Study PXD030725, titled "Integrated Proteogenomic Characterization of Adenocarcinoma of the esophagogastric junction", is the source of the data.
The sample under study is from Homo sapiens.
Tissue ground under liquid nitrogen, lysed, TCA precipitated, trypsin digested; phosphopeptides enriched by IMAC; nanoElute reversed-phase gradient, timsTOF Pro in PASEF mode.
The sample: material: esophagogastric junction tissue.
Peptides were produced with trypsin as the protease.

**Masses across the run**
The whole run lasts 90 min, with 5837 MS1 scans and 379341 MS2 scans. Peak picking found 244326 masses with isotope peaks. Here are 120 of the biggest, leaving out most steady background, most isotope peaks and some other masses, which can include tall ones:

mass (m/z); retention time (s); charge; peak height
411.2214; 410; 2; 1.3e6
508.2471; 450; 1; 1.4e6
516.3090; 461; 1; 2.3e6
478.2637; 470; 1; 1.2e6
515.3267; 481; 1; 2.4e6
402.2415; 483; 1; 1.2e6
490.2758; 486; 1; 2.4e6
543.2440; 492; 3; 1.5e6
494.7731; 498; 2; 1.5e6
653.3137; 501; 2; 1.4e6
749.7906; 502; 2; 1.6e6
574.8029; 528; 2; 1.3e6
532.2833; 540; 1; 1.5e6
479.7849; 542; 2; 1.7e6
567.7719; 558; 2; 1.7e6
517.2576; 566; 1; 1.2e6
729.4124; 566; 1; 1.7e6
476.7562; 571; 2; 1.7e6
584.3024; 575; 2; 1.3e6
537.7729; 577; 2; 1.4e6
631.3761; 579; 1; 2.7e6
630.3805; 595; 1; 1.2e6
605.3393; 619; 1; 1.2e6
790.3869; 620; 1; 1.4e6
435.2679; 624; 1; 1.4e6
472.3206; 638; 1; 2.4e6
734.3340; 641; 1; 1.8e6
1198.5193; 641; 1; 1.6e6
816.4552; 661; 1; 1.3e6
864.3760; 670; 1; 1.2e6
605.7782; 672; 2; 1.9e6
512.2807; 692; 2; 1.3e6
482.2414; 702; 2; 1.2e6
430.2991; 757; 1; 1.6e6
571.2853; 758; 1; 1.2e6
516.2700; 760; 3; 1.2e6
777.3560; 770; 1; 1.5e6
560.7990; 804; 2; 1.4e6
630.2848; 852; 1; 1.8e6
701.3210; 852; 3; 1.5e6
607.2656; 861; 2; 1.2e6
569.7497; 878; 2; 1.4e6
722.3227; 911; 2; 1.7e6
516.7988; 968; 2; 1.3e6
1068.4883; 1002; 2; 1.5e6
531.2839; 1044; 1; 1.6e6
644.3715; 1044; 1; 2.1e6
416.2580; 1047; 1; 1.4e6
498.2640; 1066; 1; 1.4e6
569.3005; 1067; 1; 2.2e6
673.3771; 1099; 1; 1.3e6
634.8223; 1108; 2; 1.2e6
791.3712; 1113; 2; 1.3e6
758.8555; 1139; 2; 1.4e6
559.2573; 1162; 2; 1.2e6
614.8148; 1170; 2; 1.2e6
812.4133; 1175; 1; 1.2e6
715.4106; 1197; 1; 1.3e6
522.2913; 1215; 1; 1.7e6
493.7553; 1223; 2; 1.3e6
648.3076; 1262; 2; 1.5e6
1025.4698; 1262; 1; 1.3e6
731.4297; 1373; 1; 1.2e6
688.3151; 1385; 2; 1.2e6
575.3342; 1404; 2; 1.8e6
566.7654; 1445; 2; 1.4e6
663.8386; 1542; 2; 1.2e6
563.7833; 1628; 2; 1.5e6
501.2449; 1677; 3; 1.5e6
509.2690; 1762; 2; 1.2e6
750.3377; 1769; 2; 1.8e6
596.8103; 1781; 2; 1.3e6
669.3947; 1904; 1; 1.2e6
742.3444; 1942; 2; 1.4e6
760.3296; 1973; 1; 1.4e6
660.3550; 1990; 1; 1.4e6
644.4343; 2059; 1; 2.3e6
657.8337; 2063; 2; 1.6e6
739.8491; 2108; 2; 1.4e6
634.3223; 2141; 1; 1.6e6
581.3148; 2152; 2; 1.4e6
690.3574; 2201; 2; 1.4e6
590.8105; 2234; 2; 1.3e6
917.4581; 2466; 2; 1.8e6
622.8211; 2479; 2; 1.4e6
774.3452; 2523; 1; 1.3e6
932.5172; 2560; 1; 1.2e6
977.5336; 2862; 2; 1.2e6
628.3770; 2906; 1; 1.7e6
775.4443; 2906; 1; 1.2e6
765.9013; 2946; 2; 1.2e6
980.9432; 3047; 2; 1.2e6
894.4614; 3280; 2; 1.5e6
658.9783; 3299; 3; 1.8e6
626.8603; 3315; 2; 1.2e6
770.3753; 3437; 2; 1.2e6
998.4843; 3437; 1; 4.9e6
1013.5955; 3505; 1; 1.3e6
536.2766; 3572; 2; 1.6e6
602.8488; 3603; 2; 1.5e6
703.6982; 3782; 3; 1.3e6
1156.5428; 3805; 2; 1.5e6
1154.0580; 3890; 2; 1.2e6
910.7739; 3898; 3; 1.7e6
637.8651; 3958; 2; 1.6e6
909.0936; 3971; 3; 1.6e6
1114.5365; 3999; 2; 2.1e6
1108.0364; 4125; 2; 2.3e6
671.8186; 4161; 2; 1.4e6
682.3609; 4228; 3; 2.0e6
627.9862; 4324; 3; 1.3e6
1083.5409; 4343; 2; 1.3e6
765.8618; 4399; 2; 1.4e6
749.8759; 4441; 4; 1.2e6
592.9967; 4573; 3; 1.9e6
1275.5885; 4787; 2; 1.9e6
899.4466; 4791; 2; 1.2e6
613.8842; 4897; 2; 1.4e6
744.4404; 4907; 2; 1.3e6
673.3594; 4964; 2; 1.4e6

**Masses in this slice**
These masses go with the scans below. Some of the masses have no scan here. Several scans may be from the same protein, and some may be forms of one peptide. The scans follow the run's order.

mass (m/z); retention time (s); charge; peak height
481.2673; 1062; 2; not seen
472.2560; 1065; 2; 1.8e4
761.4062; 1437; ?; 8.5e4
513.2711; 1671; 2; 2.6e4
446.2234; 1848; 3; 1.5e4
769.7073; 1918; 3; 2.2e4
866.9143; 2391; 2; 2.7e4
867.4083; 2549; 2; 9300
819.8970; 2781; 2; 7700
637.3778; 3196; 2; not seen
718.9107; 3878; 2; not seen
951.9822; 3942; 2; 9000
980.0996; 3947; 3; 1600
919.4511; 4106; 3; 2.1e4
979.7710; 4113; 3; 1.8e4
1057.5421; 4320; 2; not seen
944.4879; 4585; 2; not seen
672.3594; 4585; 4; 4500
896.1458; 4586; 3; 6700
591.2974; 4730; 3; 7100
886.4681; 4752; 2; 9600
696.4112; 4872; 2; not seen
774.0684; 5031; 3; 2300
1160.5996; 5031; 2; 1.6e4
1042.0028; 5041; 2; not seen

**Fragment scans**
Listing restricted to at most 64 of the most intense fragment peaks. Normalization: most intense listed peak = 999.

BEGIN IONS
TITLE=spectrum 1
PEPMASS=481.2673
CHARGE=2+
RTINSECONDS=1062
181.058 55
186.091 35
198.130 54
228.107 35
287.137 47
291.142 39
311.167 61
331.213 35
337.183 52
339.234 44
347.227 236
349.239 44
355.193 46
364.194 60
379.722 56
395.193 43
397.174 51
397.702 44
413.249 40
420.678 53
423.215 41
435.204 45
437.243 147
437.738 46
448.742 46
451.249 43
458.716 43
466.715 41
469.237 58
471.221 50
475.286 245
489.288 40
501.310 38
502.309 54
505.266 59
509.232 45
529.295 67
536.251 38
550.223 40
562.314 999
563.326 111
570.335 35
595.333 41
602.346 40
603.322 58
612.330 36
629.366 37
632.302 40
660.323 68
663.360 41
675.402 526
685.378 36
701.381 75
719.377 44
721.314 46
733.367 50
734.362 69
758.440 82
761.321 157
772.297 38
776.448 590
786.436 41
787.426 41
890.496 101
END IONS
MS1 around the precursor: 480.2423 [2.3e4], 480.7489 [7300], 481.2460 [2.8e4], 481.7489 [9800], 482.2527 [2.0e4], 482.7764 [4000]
Peptide: ANTLSQLSK [very strong]
From: Ras GTPase-activating-like protein IQGAP2 (IQGAP2, Q13576)
Interpreted peaks: {"287.137": "b3+", "347.227": "y3+", "379.722": "y7-H2O++", "469.237": "b5-H2O+", "475.286": "y4+", "562.314": "y5+", "675.402": "y6+", "758.440": "y7-H2O+", "776.448": "y7+", "890.496": "y8+"}

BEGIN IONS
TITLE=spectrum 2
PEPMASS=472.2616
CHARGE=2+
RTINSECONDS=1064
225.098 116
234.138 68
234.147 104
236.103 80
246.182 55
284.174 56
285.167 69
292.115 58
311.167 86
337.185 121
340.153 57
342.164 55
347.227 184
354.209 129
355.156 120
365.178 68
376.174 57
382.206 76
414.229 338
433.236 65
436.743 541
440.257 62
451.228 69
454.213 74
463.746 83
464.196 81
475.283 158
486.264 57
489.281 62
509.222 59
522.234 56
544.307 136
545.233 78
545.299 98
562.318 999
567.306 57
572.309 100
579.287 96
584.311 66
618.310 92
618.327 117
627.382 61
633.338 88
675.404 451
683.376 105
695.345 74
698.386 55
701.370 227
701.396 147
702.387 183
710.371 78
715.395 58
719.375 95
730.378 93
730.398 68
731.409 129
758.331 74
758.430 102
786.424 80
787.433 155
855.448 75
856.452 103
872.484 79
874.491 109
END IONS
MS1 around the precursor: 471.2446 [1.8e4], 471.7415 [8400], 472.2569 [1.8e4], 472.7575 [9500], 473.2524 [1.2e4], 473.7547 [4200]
Relative to scan 1, the neutral mass is about 18.01 Da lighter. The peaks in common include scan 1's y3+, y4+, y5+ and y6+. Moved by the same mass: scan 1's y7+ to 758.430, y8+ to 872.484.
Peptide: ANT[Dehydrated]LSQLSK [strong]
From: Ras GTPase-activating-like protein IQGAP2 (IQGAP2, Q13576)
Interpreted peaks: {"234.147": "y2+", "311.167": "internal NT[Dehydrated]L", "347.227": "y3+", "354.209": "a4+", "365.178": "b4-NH3+", "382.206": "b4+", "436.743": "y8++", "451.228": "b5-H2O+", "463.746": "p-NH3++", "475.283": "y4+", "544.307": "y5-H2O+", "545.299": "y5-NH3+", "562.318": "y5+", "579.287": "b6-H2O+", "675.404": "y6+", "710.371": "b7+", "758.430": "y7+", "855.448": "y8-NH3+", "872.484": "y8+"}

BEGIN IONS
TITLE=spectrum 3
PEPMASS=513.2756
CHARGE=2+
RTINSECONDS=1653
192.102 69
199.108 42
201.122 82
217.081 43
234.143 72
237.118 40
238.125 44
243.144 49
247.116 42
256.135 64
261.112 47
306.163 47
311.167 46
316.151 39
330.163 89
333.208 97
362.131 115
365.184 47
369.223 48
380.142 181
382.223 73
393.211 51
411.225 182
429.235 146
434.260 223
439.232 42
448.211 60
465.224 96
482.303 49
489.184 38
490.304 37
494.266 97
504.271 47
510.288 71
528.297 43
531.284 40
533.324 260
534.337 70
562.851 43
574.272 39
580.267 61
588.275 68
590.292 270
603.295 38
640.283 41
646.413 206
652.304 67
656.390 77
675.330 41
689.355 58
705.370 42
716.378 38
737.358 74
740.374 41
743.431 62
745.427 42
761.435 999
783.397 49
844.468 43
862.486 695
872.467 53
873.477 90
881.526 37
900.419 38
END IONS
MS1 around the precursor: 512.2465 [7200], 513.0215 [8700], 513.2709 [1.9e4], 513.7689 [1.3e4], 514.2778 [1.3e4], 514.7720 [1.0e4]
Peptide: YTDLVTVSK [very strong]
From: Ras GTPase-activating-like protein IQGAP2 (IQGAP2, Q13576)
Interpreted peaks: {"201.122": "internal VT", "217.081": "internal TD", "234.143": "y2+", "237.118": "a2+", "330.163": "internal TDL", "333.208": "y3+", "362.131": "b3-H2O+", "380.142": "b3+", "434.260": "y4+", "504.271": "p-H2O++", "533.324": "y5+", "574.272": "b5-H2O+", "646.413": "y6+", "675.330": "b6-H2O+", "743.431": "y7-H2O+", "761.435": "y7+", "844.468": "y8-H2O+", "862.486": "y8+"}

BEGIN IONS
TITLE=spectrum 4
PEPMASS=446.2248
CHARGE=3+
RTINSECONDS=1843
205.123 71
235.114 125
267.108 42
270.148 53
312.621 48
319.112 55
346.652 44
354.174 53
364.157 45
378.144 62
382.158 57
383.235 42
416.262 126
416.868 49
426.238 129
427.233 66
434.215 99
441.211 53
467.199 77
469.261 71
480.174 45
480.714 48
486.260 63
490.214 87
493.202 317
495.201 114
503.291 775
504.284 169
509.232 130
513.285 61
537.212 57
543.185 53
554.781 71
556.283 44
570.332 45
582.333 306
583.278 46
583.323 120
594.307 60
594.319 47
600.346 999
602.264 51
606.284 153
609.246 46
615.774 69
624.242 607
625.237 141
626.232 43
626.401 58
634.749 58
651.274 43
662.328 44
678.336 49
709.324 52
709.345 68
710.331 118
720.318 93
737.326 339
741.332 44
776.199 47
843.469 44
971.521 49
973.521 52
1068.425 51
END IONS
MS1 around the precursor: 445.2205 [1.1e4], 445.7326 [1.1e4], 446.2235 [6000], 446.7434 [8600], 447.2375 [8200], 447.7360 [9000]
Peptide: MPHEELPSLQR [very strong]
From: Ras GTPase-activating-like protein IQGAP2 (IQGAP2, Q13576)
Interpreted peaks: {"267.108": "internal HE", "312.621": "b5++", "416.262": "y3+", "486.260": "y8++", "493.202": "internal PHEE", "495.201": "b4+", "503.291": "y4+", "509.232": "internal HEEL", "554.781": "y9++", "582.333": "y5-H2O+", "583.323": "y5-NH3+", "594.307": "y10-H2O++", "600.346": "y5+", "606.284": "internal PHEEL", "624.242": "b5+", "737.326": "b6+", "971.521": "y8+"}

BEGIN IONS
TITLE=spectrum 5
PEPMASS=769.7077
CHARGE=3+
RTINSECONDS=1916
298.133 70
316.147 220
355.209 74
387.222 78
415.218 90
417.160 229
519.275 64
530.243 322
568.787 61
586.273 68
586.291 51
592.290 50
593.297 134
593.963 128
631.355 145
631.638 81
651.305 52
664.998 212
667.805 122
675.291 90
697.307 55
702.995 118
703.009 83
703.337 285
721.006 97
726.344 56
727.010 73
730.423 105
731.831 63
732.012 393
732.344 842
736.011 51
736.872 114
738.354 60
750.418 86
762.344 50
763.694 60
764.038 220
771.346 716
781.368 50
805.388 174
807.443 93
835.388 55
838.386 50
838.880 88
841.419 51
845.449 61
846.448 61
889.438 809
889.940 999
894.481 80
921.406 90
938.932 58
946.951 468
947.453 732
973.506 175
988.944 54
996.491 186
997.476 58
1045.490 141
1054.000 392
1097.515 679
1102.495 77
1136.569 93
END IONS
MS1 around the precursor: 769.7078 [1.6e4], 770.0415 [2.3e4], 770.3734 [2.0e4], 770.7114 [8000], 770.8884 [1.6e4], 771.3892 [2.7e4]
Peptide: ISDVDPAHAQHYQDVLYHAK [very strong]
From: Ras GTPase-activating-like protein IQGAP2 (IQGAP2, Q13576)
Interpreted peaks: {"316.147": "b3+", "355.209": "y3+", "387.222": "a4+", "415.218": "b4+", "417.160": "internal SDVD", "530.243": "b5+", "568.787": "y9++", "586.273": "b11++", "631.355": "y5+", "667.805": "b12++", "730.423": "y6+", "731.831": "b13++", "732.012": "y19+++", "732.344": "y19+++ 13C", "736.872": "y12++", "763.694": "p-H2O+++", "764.038": "p-NH3+++", "805.388": "y13++", "835.388": "b8+", "838.880": "b15++", "845.449": "y7+", "846.448": "y7+ 13C", "889.438": "y15++", "889.940": "y15++ 13C", "946.951": "y16++", "947.453": "y16++ 13C", "973.506": "y8+", "996.491": "y17++", "1045.490": "b18++", "1054.000": "y18++", "1097.515": "y19++", "1136.569": "y9+"}

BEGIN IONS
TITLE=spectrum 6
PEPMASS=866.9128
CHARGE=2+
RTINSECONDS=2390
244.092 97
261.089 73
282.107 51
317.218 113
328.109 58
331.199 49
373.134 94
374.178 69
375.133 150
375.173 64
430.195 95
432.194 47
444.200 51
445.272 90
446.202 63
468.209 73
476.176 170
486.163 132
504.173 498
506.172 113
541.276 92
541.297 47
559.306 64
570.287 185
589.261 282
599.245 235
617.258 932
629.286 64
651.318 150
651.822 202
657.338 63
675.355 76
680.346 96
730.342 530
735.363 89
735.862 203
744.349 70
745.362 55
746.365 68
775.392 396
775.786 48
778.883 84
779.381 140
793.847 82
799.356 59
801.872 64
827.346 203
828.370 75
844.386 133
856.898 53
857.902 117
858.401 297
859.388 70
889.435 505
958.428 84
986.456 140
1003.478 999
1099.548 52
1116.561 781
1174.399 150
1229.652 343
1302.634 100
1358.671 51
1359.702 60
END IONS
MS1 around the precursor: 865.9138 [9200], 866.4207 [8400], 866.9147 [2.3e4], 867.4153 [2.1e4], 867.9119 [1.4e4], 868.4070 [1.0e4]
Peptide: GGEMEILNNTDNQGIK [very strong]
From: Ras GTPase-activating-like protein IQGAP2 (IQGAP2, Q13576)
Interpreted peaks: {"244.092": "b3+", "261.089": "internal EM", "317.218": "y3+", "375.133": "b4+", "445.272": "y4+", "476.176": "a5+", "486.163": "b5-H2O+", "504.173": "b5+", "589.261": "a6+", "599.245": "b6-H2O+", "617.258": "b6+", "730.342": "b7+", "745.362": "y13++", "775.392": "y7+", "844.386": "b8+", "857.902": "p-H2O++", "858.401": "p-NH3++", "889.435": "y8+", "958.428": "b9+", "986.456": "y9-NH3+", "1003.478": "y9+", "1116.561": "y10+", "1229.652": "y11+"}

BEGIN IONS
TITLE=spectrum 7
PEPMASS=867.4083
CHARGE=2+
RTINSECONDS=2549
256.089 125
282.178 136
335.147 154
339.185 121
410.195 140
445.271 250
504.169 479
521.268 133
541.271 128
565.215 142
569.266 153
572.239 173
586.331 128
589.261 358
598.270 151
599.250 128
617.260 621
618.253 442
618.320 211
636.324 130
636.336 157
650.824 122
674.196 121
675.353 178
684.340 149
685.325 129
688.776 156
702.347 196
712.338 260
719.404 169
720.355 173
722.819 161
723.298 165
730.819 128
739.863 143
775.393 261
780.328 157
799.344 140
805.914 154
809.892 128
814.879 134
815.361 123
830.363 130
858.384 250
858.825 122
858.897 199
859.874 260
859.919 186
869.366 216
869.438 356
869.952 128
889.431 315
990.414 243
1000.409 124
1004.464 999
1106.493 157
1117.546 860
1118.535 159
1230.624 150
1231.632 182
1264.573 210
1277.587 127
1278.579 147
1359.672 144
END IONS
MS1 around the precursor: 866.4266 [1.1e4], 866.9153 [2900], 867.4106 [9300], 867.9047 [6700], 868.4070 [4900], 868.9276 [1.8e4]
Relative to scan 6, this peptide measures about 0.99 Da heavier. Shared peaks include that scan's b5+, b6+, y4+, y7+ and y8+. Moved by the same mass: scan 6's y9+ to 1004.464, y10+ to 1117.546, y11+ to 1230.624.
Peptide: GGEMEILN[Deamidated]NTDNQGIK [strong]
From: Ras GTPase-activating-like protein IQGAP2 (IQGAP2, Q13576)
Interpreted peaks: {"445.271": "y4+", "504.169": "b5+", "589.261": "a6+", "599.250": "b6-H2O+", "617.260": "b6+", "712.338": "b7-H2O+", "775.393": "y7+", "858.384": "p-H2O++", "858.897": "p-NH3++", "889.431": "y8+", "1004.464": "y9+", "1117.546": "y10+", "1230.624": "y11+", "1231.632": "y11+ 13C", "1359.672": "y12+"}

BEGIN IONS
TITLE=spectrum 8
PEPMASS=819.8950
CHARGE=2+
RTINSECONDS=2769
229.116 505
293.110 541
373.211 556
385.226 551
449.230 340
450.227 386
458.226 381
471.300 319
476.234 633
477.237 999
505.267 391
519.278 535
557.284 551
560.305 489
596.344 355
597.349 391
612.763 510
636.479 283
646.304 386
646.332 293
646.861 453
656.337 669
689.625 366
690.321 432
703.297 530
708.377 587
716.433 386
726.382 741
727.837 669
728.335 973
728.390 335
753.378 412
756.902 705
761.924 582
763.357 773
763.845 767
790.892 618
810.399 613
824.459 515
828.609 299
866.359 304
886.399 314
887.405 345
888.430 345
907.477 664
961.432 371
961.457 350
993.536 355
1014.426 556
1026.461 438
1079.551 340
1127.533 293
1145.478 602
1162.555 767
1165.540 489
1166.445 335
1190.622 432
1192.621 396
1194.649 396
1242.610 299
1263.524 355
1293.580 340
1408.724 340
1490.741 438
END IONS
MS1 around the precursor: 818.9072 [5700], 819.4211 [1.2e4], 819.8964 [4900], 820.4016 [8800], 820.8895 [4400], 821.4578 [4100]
Peptide: IAYEYLC[Carbamidomethyl]HLEEAK [very strong]
From: Ras GTPase-activating-like protein IQGAP2 (IQGAP2, Q13576)
Interpreted peaks: {"458.226": "y4-H2O+", "476.234": "y4+", "477.237": "b4+", "646.304": "y10++", "708.377": "y6-H2O+", "726.382": "y6+", "727.837": "y11++", "728.335": "y11++ 13C", "753.378": "b6+", "763.357": "y12++", "886.399": "y7+", "887.405": "y7+ 13C", "1162.555": "y9+"}

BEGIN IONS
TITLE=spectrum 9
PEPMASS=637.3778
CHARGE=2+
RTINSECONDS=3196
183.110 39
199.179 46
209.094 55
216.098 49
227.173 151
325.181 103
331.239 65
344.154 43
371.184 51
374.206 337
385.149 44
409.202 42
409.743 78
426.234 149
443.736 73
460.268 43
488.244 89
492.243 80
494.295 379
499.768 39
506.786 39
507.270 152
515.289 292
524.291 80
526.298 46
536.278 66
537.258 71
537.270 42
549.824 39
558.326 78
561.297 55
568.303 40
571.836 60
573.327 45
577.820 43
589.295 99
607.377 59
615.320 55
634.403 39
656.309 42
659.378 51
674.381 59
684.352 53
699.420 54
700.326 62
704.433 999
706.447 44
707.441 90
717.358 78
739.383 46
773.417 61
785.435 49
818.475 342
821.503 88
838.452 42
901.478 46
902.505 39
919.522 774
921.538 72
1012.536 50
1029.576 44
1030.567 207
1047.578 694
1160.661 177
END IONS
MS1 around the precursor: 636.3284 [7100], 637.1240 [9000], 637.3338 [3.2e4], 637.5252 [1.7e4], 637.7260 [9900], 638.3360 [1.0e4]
Peptide: LLQTNPLYLAK [very strong]
From: Ras GTPase-activating-like protein IQGAP2 (IQGAP2, Q13576)
Interpreted peaks: {"199.179": "a2+", "216.098": "internal TN", "227.173": "b2+", "331.239": "y3+", "344.154": "internal QTN", "374.206": "internal PLY", "409.743": "y7++", "426.234": "internal TNPL", "460.268": "y8++", "494.295": "y4+", "515.289": "y9-H2O++", "524.291": "y9++", "558.326": "internal PLYLA", "571.836": "y10-H2O++", "607.377": "y5+", "704.433": "y6+", "818.475": "y7+", "902.505": "y8-NH3+", "919.522": "y8+", "1029.576": "y9-H2O+", "1030.567": "y9-NH3+", "1047.578": "y9+", "1160.661": "y10+"}

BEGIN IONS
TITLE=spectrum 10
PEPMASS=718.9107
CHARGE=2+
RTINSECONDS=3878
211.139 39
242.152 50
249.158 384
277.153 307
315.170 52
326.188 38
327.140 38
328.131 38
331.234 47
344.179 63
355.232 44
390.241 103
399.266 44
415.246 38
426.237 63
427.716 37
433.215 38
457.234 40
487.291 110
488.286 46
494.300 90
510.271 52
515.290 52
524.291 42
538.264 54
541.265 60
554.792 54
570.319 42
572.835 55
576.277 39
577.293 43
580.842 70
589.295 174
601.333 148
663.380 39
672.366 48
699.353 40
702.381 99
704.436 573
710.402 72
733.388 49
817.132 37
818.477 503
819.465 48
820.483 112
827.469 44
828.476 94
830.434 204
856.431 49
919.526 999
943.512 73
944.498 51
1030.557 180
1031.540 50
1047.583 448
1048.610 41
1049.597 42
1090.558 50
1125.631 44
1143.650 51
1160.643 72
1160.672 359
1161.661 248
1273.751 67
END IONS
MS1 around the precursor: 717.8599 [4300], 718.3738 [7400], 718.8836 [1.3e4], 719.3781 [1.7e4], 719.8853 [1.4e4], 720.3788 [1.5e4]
Against scan 9, the neutral mass is about 163.07 Da heavier. Recurring here: that scan's y3+, y4+, y6+, y7+, y8+, y9+, y9++ and y10+. Shifted by that mass: scan 9's b2+ to 390.241 (b3+ here).
Peptide: YLLQTNPLYLAK [very strong]
From: Ras GTPase-activating-like protein IQGAP2 (IQGAP2, Q13576)
Interpreted peaks: {"242.152": "internal LQ", "249.158": "a2+", "277.153": "b2+", "331.234": "y3+", "355.232": "internal LLQ", "390.241": "b3+", "426.237": "internal TNPL", "487.291": "internal PLYL", "494.300": "y4+", "515.290": "y9-H2O++", "524.291": "y9++", "580.842": "y10++", "601.333": "b5-H2O+", "704.436": "y6+", "710.402": "p-NH3++", "733.388": "b6+", "818.477": "y7+", "830.434": "b7+", "919.526": "y8+", "943.512": "b8+", "1030.557": "y9-NH3+", "1047.583": "y9+", "1143.650": "y10-NH3+", "1160.672": "y10+", "1273.751": "y11+"}

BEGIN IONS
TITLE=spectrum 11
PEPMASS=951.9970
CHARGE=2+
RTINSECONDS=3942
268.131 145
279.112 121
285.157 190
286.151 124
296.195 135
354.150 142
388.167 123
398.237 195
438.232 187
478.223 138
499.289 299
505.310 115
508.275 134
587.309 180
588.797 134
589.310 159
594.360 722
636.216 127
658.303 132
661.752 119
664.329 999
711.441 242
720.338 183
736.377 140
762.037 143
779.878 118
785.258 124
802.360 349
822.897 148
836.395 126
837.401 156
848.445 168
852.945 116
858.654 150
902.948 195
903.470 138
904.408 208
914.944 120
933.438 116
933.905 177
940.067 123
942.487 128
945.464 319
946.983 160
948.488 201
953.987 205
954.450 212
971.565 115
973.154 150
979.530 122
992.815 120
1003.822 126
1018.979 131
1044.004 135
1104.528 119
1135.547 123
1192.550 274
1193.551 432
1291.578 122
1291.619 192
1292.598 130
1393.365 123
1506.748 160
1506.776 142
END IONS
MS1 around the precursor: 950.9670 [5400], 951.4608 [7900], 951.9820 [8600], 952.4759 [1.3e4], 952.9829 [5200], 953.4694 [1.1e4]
Peptide: NAVLTLVDDNLAPEYQK [very strong]
From: Ras GTPase-activating-like protein IQGAP2 (IQGAP2, Q13576)
Interpreted peaks: {"268.131": "b3-NH3+", "285.157": "b3+", "398.237": "b4+", "438.232": "y3+", "499.289": "b5+", "594.360": "b6-H2O+", "664.329": "y5+", "711.441": "b7+", "848.445": "y7+", "945.464": "y8-NH3+", "1192.550": "y10+", "1291.619": "y11+"}

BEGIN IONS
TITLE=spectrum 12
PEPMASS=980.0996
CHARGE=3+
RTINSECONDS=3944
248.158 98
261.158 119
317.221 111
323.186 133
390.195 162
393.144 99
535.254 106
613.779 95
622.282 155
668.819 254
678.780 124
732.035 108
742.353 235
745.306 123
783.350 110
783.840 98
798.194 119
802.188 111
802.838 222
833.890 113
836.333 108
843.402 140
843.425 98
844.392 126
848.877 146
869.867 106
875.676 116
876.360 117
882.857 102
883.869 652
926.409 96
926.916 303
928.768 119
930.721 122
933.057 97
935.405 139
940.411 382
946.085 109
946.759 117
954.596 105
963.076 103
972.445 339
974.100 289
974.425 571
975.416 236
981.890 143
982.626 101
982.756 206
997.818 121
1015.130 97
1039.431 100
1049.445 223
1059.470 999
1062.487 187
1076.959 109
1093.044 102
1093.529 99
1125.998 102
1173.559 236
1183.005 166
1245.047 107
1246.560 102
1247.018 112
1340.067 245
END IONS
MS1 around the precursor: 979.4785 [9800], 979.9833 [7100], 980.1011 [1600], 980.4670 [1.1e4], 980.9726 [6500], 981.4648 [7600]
Peptide: LFEGENEHLSSMN[Deamidated]NYLSETYQEFR [moderate]; alternatively LFEGENEHLSSMNN[Deamidated]YLSETYQEFR [very weak]
The fragments leave the site open.
From: Ras GTPase-activating-like protein IQGAP2 (IQGAP2, Q13576), if the peptide is right
Interpreted peaks (top candidate): {"261.158": "b2+", "390.195": "b3+", "535.254": "b9++", "613.779": "b11-NH3++", "622.282": "b11++", "742.353": "y5+", "745.306": "b13++", "843.402": "y6+", "883.869": "b15++", "926.409": "y15-H2O++", "935.405": "y15++", "940.411": "b16++", "972.445": "y7+", "974.100": "p-H2O+++", "974.425": "p-NH3+++", "975.416": "b17-NH3++", "1039.431": "b18-H2O++", "1059.470": "y8+", "1246.560": "y20++"}

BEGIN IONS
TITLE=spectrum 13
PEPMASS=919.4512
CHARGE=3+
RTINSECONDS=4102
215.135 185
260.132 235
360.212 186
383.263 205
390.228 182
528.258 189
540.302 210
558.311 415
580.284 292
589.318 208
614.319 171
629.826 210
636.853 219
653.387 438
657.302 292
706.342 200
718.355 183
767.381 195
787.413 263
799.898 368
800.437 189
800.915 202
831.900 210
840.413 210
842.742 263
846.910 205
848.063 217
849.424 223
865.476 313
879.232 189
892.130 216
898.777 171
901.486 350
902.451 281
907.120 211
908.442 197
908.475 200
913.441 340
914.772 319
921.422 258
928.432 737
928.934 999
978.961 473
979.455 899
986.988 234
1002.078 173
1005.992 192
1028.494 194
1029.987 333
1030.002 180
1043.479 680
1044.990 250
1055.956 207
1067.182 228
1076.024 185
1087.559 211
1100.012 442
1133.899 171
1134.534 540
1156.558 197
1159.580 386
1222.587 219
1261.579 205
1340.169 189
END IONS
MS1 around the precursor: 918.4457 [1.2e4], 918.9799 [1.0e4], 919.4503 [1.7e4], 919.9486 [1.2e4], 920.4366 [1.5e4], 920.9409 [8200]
Peptide: TLTEILETPATAQQEVDHATDMVSR [weak]
From: Ras GTPase-activating-like protein IQGAP2 (IQGAP2, Q13576), if the peptide is right
Interpreted peaks: {"540.302": "b5-H2O+", "558.311": "b5+", "653.387": "b6-H2O+", "800.437": "b7+", "901.486": "b8+", "913.441": "p-H2O+++", "928.432": "y17++", "928.934": "y17++ 13C", "978.961": "y18++", "979.455": "y18++ 13C", "1043.479": "y19++", "1100.012": "y20++", "1156.558": "y21++"}

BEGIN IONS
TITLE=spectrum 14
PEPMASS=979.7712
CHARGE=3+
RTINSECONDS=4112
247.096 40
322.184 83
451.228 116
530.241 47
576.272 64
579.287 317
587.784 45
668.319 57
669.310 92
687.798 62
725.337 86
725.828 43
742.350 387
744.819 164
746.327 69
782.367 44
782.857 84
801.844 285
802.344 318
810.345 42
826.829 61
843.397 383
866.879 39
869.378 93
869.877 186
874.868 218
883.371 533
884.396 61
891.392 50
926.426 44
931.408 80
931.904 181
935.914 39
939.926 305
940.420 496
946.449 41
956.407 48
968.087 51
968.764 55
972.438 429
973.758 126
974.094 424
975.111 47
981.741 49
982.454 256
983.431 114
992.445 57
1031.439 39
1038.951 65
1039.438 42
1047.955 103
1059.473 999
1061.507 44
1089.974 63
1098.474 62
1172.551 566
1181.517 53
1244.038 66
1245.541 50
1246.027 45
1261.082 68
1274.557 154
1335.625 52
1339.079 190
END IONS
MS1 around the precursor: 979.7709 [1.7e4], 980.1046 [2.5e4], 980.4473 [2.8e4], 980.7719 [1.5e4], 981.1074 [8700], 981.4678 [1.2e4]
Peptide: LFEGENEHLSSMNNYLSETYQEFR [very strong]
From: Ras GTPase-activating-like protein IQGAP2 (IQGAP2, Q13576)
Interpreted peaks: {"322.184": "y2+", "451.228": "y3+", "530.241": "y8++", "576.272": "b5+", "579.287": "y4+", "668.319": "y10++", "687.798": "b12++", "725.337": "y11++", "742.350": "y5+", "744.819": "b13++", "782.367": "y12++", "801.844": "b14++", "802.344": "b14++ 13C", "843.397": "y6+", "874.868": "b15-NH3++", "883.371": "b15++", "891.392": "y14++", "931.408": "b16-NH3++", "939.926": "b16++", "940.420": "b16++ 13C", "956.407": "b8+", "972.438": "y7+", "973.758": "p-H2O+++", "974.094": "p-NH3+++", "982.454": "y16-H2O++", "983.431": "b17++", "1038.951": "b18-H2O++", "1039.438": "b18-NH3++", "1047.955": "b18++", "1059.473": "y8+", "1089.974": "b19-NH3++", "1098.474": "b19++", "1172.551": "y9+", "1181.517": "y19++", "1244.038": "b21++", "1246.027": "y20++", "1274.557": "y21++", "1335.625": "y10+", "1339.079": "y22++"}

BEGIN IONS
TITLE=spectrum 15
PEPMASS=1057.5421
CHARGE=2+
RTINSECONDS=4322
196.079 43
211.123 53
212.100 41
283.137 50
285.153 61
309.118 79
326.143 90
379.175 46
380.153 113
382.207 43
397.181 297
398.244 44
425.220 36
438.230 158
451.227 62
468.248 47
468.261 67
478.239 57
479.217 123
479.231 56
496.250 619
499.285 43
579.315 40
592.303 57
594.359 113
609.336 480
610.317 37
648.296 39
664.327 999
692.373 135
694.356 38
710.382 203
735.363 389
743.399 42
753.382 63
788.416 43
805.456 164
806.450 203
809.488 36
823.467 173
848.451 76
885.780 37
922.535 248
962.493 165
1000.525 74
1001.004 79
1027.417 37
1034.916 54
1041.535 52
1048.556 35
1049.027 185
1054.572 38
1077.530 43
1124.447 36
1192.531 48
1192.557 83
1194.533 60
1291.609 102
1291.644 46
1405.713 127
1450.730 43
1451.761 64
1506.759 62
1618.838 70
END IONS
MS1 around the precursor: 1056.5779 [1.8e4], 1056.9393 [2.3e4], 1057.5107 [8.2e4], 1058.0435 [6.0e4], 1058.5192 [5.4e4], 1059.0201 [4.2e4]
Relative to scan 11, the neutral mass is about 211.09 Da heavier. Shared peaks include that scan's y3+, y5+, y7+, y10+ and y11+. Moved by the same mass: that scan's b3+ to 496.250 (b5+ here), b4+ to 609.336 (b6+ here), b5+ to 710.382 (b7+ here), b7+ to 922.535 (b9+ here).
Peptide: NPNAVLTLVDDNLAPEYQK [very strong]
From: Ras GTPase-activating-like protein IQGAP2 (IQGAP2, Q13576)
Interpreted peaks: {"212.100": "b2+", "309.118": "b3-NH3+", "326.143": "b3+", "379.175": "b4-H2O+", "380.153": "b4-NH3+", "382.207": "internal PNAV", "397.181": "b4+", "438.230": "y3+", "478.239": "b5-H2O+", "479.231": "b5-NH3+", "496.250": "b5+", "592.303": "b6-NH3+", "609.336": "b6+", "664.327": "y5+", "692.373": "b7-H2O+", "710.382": "b7+", "735.363": "y6+", "753.382": "y13++", "805.456": "b8-H2O+", "806.450": "b8-NH3+", "823.467": "b8+", "848.451": "y7+", "922.535": "b9+", "962.493": "y8+", "1000.525": "y18++", "1048.556": "p-H2O++", "1049.027": "p-NH3++", "1077.530": "y9+", "1192.557": "y10+", "1291.609": "y11+", "1450.730": "b14+", "1618.838": "y14+"}

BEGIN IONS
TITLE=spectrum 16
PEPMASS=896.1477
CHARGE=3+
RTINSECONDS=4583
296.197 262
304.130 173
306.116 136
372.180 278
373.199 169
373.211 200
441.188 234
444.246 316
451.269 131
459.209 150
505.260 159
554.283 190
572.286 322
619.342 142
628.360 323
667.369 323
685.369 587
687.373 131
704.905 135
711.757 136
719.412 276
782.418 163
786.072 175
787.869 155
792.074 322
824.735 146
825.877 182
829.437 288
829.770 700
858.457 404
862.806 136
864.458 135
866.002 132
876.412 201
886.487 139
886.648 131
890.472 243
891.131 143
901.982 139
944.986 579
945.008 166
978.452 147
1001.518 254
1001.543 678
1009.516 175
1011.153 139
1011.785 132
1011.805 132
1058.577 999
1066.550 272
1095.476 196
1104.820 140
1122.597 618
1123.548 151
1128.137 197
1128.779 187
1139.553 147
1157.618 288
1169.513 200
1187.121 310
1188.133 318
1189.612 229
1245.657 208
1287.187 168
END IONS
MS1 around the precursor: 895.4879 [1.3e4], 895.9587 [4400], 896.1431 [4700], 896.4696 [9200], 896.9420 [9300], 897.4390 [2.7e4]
Peptide: ISIEEIISTHSLLLEHQDAIAPEK [strong]
From: Ras GTPase-activating-like protein IQGAP2 (IQGAP2, Q13576)
Interpreted peaks: {"296.197": "b3-H2O+", "372.180": "internal IEE", "373.211": "y3+", "444.246": "y4+", "451.269": "internal HSLL", "459.209": "internal SIEE", "554.283": "b5-H2O+", "572.286": "b5+", "628.360": "y6+", "667.369": "b6-H2O+", "685.369": "b6+", "782.418": "y14++", "829.437": "y22+++", "829.770": "y22+++ 13C", "858.457": "y23+++", "890.472": "p-NH3+++", "944.986": "y17++", "1001.543": "y18++", "1122.597": "y20++", "1157.618": "b21++", "1187.121": "y21++", "1287.187": "y23++"}

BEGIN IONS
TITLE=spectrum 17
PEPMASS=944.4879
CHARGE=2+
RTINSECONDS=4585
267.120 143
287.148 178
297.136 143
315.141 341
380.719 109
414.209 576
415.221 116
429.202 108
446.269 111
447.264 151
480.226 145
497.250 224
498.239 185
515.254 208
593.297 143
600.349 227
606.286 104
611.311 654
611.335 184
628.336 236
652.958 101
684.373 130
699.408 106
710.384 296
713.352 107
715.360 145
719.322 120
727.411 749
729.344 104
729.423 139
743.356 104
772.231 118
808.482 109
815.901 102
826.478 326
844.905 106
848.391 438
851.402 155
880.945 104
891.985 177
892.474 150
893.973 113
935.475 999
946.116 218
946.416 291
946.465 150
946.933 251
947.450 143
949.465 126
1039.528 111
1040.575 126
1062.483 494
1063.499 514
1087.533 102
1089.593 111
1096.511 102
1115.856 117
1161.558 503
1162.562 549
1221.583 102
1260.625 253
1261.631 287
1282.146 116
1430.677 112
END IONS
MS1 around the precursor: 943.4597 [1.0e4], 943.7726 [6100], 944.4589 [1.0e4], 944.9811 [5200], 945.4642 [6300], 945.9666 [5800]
Peptide: QWVTLVVDVNQC[Carbamidomethyl]LEGK [very strong]
From: Ras GTPase-activating-like protein IQGAP2 (IQGAP2, Q13576)
Interpreted peaks: {"287.148": "a2+", "297.136": "b2-H2O+", "315.141": "b2+", "414.209": "b3+", "446.269": "y4+", "497.250": "b4-H2O+", "498.239": "b4-NH3+", "515.254": "b4+", "600.349": "a5+", "606.286": "y5+", "611.311": "b5-NH3+", "628.336": "b5+", "710.384": "b6-NH3+", "727.411": "b6+", "808.482": "b7-H2O+", "826.478": "b7+", "848.391": "y7+", "935.475": "p-H2O++", "947.450": "y8+", "1040.575": "b9+", "1062.483": "y9+", "1161.558": "y10+", "1162.562": "y10+ 13C", "1260.625": "y11+", "1261.631": "y11+ 13C"}

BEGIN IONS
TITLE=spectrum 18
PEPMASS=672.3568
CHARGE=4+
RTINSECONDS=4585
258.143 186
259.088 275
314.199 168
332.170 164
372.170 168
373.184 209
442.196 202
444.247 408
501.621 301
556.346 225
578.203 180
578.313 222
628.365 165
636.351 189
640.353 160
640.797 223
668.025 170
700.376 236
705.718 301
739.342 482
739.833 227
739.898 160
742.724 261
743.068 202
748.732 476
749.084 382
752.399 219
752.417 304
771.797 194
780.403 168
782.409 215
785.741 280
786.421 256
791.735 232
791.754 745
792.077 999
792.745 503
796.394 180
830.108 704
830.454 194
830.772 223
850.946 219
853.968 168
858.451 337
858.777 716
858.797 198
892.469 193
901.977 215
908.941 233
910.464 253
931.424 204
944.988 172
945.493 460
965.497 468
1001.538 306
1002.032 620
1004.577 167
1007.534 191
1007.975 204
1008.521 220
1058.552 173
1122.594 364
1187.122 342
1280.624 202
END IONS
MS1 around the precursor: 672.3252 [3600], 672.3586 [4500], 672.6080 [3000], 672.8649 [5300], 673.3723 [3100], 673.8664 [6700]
Same neutral mass as scan 16, in a different charge state and at about the same time. Shared peaks include scan 16's y4+, y6+, y14++, y17++, y18++, y20++, y21++ and y23+++.
Peptide: ISIEEIISTHSLLLEHQDAIAPEK [strong]
From: Ras GTPase-activating-like protein IQGAP2 (IQGAP2, Q13576)
Interpreted peaks: {"258.143": "y2-H2O+", "444.247": "y4+", "628.365": "y6+", "668.025": "y18+++", "705.718": "y19+++", "748.732": "y20+++", "782.409": "y14++", "791.754": "y21+++", "850.946": "y15++", "858.451": "y23+++", "892.469": "y16-H2O++", "944.988": "y17++", "1001.538": "y18++", "1002.032": "y18++ 13C", "1008.521": "y9+", "1122.594": "y20++", "1187.122": "y21++"}

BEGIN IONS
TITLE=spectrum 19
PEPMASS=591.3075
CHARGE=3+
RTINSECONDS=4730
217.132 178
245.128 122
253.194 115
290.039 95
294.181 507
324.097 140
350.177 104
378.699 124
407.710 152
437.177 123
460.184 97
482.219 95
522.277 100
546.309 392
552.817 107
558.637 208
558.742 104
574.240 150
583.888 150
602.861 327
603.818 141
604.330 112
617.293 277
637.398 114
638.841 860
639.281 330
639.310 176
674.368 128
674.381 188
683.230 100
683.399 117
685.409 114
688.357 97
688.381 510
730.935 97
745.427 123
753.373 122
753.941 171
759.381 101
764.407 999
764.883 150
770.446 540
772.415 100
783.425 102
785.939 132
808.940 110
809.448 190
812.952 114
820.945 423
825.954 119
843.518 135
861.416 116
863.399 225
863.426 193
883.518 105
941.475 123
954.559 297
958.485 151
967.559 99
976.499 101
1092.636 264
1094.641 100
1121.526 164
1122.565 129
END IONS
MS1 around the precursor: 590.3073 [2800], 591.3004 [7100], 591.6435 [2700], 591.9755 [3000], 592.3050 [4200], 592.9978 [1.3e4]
Peptide: MIYC[Carbamidomethyl]IHALSLYLFK [very strong]
From: Ras GTPase-activating-like protein IQGAP2 (IQGAP2, Q13576)
Interpreted peaks: {"245.128": "b2+", "294.181": "y2+", "482.219": "internal C[Carbamidomethyl]IHA", "546.309": "y9++", "574.240": "internal YC[Carbamidomethyl]IH", "602.861": "y10++", "674.368": "y11-NH3++", "683.399": "y5+", "764.407": "y12++", "770.446": "y6+", "820.945": "y13++", "883.518": "y7+", "954.559": "y8+"}

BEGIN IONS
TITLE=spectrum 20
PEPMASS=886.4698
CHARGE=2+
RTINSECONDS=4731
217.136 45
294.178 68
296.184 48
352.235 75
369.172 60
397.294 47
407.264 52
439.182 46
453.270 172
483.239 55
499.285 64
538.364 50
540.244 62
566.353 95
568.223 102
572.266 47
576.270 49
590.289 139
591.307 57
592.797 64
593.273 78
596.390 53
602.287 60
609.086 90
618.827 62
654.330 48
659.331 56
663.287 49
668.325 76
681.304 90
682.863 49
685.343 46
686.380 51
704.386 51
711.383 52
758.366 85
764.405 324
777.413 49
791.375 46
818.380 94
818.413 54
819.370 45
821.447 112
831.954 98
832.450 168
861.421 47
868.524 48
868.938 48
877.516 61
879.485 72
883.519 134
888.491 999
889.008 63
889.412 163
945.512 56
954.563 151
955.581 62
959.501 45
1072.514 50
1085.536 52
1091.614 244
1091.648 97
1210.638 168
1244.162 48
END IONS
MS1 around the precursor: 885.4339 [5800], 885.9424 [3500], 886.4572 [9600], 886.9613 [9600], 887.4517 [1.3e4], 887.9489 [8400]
Same neutral mass as scan 19, at another charge and at about the same time. The peaks in common include scan 19's y2+, y7+, y8+ and y12++.
Peptide: MIYC[Carbamidomethyl]IHALSLYLFK [very strong]
From: Ras GTPase-activating-like protein IQGAP2 (IQGAP2, Q13576)
Interpreted peaks: {"217.136": "a2+", "294.178": "y2+", "407.264": "y3+", "568.223": "b4+", "592.797": "b10-H2O++", "663.287": "b5-H2O+", "681.304": "b5+", "682.863": "y11++", "764.405": "y12++", "818.380": "b6+", "883.519": "y7+", "889.412": "b7+", "954.563": "y8+", "1091.614": "y9+"}

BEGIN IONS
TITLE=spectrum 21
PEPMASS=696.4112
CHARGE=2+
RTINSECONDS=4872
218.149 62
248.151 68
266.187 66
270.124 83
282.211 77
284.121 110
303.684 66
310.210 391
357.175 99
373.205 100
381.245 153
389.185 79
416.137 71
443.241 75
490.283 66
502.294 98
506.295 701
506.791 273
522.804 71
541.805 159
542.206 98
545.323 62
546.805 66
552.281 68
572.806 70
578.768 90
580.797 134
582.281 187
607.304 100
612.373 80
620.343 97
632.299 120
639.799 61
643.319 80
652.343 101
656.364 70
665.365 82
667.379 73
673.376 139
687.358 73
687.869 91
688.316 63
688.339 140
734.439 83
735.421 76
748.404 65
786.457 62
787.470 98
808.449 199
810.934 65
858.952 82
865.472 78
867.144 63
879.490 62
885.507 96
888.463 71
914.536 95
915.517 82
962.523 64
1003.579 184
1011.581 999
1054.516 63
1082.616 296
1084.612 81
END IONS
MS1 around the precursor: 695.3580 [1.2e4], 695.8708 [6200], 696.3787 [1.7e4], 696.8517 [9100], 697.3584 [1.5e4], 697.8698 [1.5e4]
Peptide: [Delta:H(2)C(2)]-LGIAPQIQDLLGK [strong]
From: Ras GTPase-activating-like protein IQGAP2 (IQGAP2, Q13576)
Interpreted peaks: {"282.211": "a3+", "310.210": "b3+", "357.175": "internal IQD", "381.245": "b4+", "506.295": "y9++", "541.805": "y10++", "545.323": "y5+", "582.281": "internal PQIQD", "656.364": "y6-NH3+", "673.376": "y6+", "786.457": "y7+", "914.536": "y8+", "962.523": "b9+", "1011.581": "y9+", "1082.616": "y10+"}

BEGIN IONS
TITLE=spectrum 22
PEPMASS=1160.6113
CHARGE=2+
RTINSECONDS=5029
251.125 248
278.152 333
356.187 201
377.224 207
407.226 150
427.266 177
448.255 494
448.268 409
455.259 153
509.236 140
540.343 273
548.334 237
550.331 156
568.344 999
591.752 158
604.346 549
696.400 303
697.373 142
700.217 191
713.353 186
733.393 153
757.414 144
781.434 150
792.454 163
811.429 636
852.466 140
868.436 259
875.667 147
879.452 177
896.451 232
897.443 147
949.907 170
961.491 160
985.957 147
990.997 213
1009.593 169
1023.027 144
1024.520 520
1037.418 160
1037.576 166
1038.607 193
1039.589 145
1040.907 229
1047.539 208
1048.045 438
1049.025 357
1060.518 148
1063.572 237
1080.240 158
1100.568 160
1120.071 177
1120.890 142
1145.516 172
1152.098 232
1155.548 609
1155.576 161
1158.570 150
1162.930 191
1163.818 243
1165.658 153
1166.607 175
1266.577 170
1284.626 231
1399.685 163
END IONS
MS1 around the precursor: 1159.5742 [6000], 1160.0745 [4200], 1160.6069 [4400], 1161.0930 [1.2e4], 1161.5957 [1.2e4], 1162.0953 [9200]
Peptide: VQLNIQDLLQMQYEGVAVMK [very strong]
From: Ras GTPase-activating-like protein IQGAP2 (IQGAP2, Q13576)
Interpreted peaks: {"278.152": "y2+", "377.224": "y3+", "427.266": "a4+", "448.255": "y4+", "455.259": "b4+", "550.331": "b5-H2O+", "568.344": "b5+", "604.346": "y6+", "696.400": "b6+", "733.393": "y7+", "811.429": "b7+", "896.451": "y8+", "1024.520": "y9+", "1152.098": "p-NH3++", "1155.548": "y10+", "1165.658": "b10+", "1266.577": "y11-NH3+"}

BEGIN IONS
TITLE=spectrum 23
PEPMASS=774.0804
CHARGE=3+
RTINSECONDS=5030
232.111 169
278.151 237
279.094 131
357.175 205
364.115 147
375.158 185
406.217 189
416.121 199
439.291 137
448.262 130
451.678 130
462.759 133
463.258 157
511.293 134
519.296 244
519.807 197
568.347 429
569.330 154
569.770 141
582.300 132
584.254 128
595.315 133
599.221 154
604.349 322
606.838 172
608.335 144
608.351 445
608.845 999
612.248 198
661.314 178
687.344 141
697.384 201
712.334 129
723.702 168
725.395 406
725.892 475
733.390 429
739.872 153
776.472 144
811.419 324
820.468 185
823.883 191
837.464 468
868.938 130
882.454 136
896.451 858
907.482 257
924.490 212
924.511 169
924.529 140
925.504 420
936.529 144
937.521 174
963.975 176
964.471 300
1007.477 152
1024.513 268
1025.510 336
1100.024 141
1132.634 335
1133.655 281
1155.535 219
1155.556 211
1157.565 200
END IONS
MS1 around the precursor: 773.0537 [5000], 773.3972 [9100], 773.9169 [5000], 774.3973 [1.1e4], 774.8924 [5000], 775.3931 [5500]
The same neutral mass as scan 22, at another charge and at about the same time. The peaks in common include that scan's b7+, y2+, y4+, y6+, y7+, y8+, y9+ and y10+.
Peptide: VQLNIQDLLQMQYEGVAVMK [strong]
From: Ras GTPase-activating-like protein IQGAP2 (IQGAP2, Q13576)
Interpreted peaks: {"278.151": "y2+", "357.175": "internal IQD", "448.262": "y4+", "568.347": "b5+", "569.770": "y10-NH3++", "604.349": "y6+", "733.390": "y7+", "811.419": "b7+", "896.451": "y8+", "907.482": "b8-NH3+", "924.490": "y16-H2O++", "924.511": "b8+", "1007.477": "y9-NH3+", "1024.513": "y9+", "1025.510": "y9+ 13C", "1155.556": "y10+"}

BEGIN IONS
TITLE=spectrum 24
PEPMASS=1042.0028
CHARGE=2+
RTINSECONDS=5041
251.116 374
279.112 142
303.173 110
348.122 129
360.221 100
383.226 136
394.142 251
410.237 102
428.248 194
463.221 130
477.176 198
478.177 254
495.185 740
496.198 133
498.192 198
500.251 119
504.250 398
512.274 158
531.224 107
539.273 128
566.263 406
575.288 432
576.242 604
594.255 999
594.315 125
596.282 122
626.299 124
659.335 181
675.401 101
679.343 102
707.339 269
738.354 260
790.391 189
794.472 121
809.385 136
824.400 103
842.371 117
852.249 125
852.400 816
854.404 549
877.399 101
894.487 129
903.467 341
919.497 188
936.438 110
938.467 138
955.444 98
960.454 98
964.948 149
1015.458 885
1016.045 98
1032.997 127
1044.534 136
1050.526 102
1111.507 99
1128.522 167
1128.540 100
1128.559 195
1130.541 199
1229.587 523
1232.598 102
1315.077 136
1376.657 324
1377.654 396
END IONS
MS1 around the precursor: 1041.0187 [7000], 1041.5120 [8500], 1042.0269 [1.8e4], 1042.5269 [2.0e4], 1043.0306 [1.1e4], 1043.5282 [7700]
Peptide: FMDTVIFTLYNYASNQR [very strong]
From: Ras GTPase-activating-like protein IQGAP2 (IQGAP2, Q13576)
Interpreted peaks: {"279.112": "b2+", "303.173": "y2+", "348.122": "internal MDT", "394.142": "b3+", "477.176": "b4-H2O+", "495.185": "b4+", "504.250": "y4+", "566.263": "a5+", "575.288": "y5+", "576.242": "b5-H2O+", "594.255": "b5+", "679.343": "a6+", "707.339": "b6+", "738.354": "y6+", "852.400": "y7+", "854.404": "b7+", "955.444": "b8+", "1015.458": "y8+", "1032.997": "p-H2O++", "1050.526": "b9-H2O+", "1111.507": "y9-NH3+", "1128.540": "y9+", "1229.587": "y10+", "1376.657": "y11+", "1377.654": "y11+ 13C"}

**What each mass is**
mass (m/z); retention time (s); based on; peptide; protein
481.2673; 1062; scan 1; ANTLSQLSK; IQGAP2
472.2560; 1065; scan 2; ANT[Dehydrated]LSQLSK; IQGAP2
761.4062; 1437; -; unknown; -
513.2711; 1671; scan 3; YTDLVTVSK; IQGAP2
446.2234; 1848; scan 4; MPHEELPSLQR; IQGAP2
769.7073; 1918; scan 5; ISDVDPAHAQHYQDVLYHAK; IQGAP2
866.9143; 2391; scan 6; GGEMEILNNTDNQGIK; IQGAP2
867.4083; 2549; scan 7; GGEMEILN[Deamidated]NTDNQGIK; IQGAP2
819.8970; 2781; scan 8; IAYEYLC[Carbamidomethyl]HLEEAK; IQGAP2
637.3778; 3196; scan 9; LLQTNPLYLAK; IQGAP2
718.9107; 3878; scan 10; YLLQTNPLYLAK; IQGAP2
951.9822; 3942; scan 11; NAVLTLVDDNLAPEYQK; IQGAP2
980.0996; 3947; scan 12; LFEGENEHLSSMN[Deamidated]NYLSETYQEFR (uncertain); IQGAP2, if the peptide is right
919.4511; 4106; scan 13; TLTEILETPATAQQEVDHATDMVSR (uncertain); IQGAP2, if the peptide is right
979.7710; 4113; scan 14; LFEGENEHLSSMNNYLSETYQEFR; IQGAP2
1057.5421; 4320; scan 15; NPNAVLTLVDDNLAPEYQK; IQGAP2
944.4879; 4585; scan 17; QWVTLVVDVNQC[Carbamidomethyl]LEGK; IQGAP2
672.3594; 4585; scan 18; ISIEEIISTHSLLLEHQDAIAPEK; IQGAP2
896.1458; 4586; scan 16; ISIEEIISTHSLLLEHQDAIAPEK; IQGAP2
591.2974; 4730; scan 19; MIYC[Carbamidomethyl]IHALSLYLFK; IQGAP2
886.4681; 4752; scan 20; MIYC[Carbamidomethyl]IHALSLYLFK; IQGAP2
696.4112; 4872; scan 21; [Delta:H(2)C(2)]-LGIAPQIQDLLGK; IQGAP2
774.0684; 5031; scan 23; VQLNIQDLLQMQYEGVAVMK; IQGAP2
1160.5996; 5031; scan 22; VQLNIQDLLQMQYEGVAVMK; IQGAP2
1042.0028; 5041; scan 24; FMDTVIFTLYNYASNQR; IQGAP2

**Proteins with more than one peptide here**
- Scans 1, 2, 3, 4, 5, 6, 7, 8, 9, 10, 11, 14, 15, 16, 17, 18, 19, 20, 21, 22, 23 and 24: 17 peptides of Ras GTPase-activating-like protein IQGAP2 (IQGAP2, Q13576). These scans cover residues 1-11, 36-48, 145-171, 239-257, 483-502, 537-552, 857-872, 890-901, 914-930, 1153-1176, 1197-1205, 1210-1233, 1267-1275 and 1533-1552 of its 1575 residues. Scans 12 and 13 may belong here too.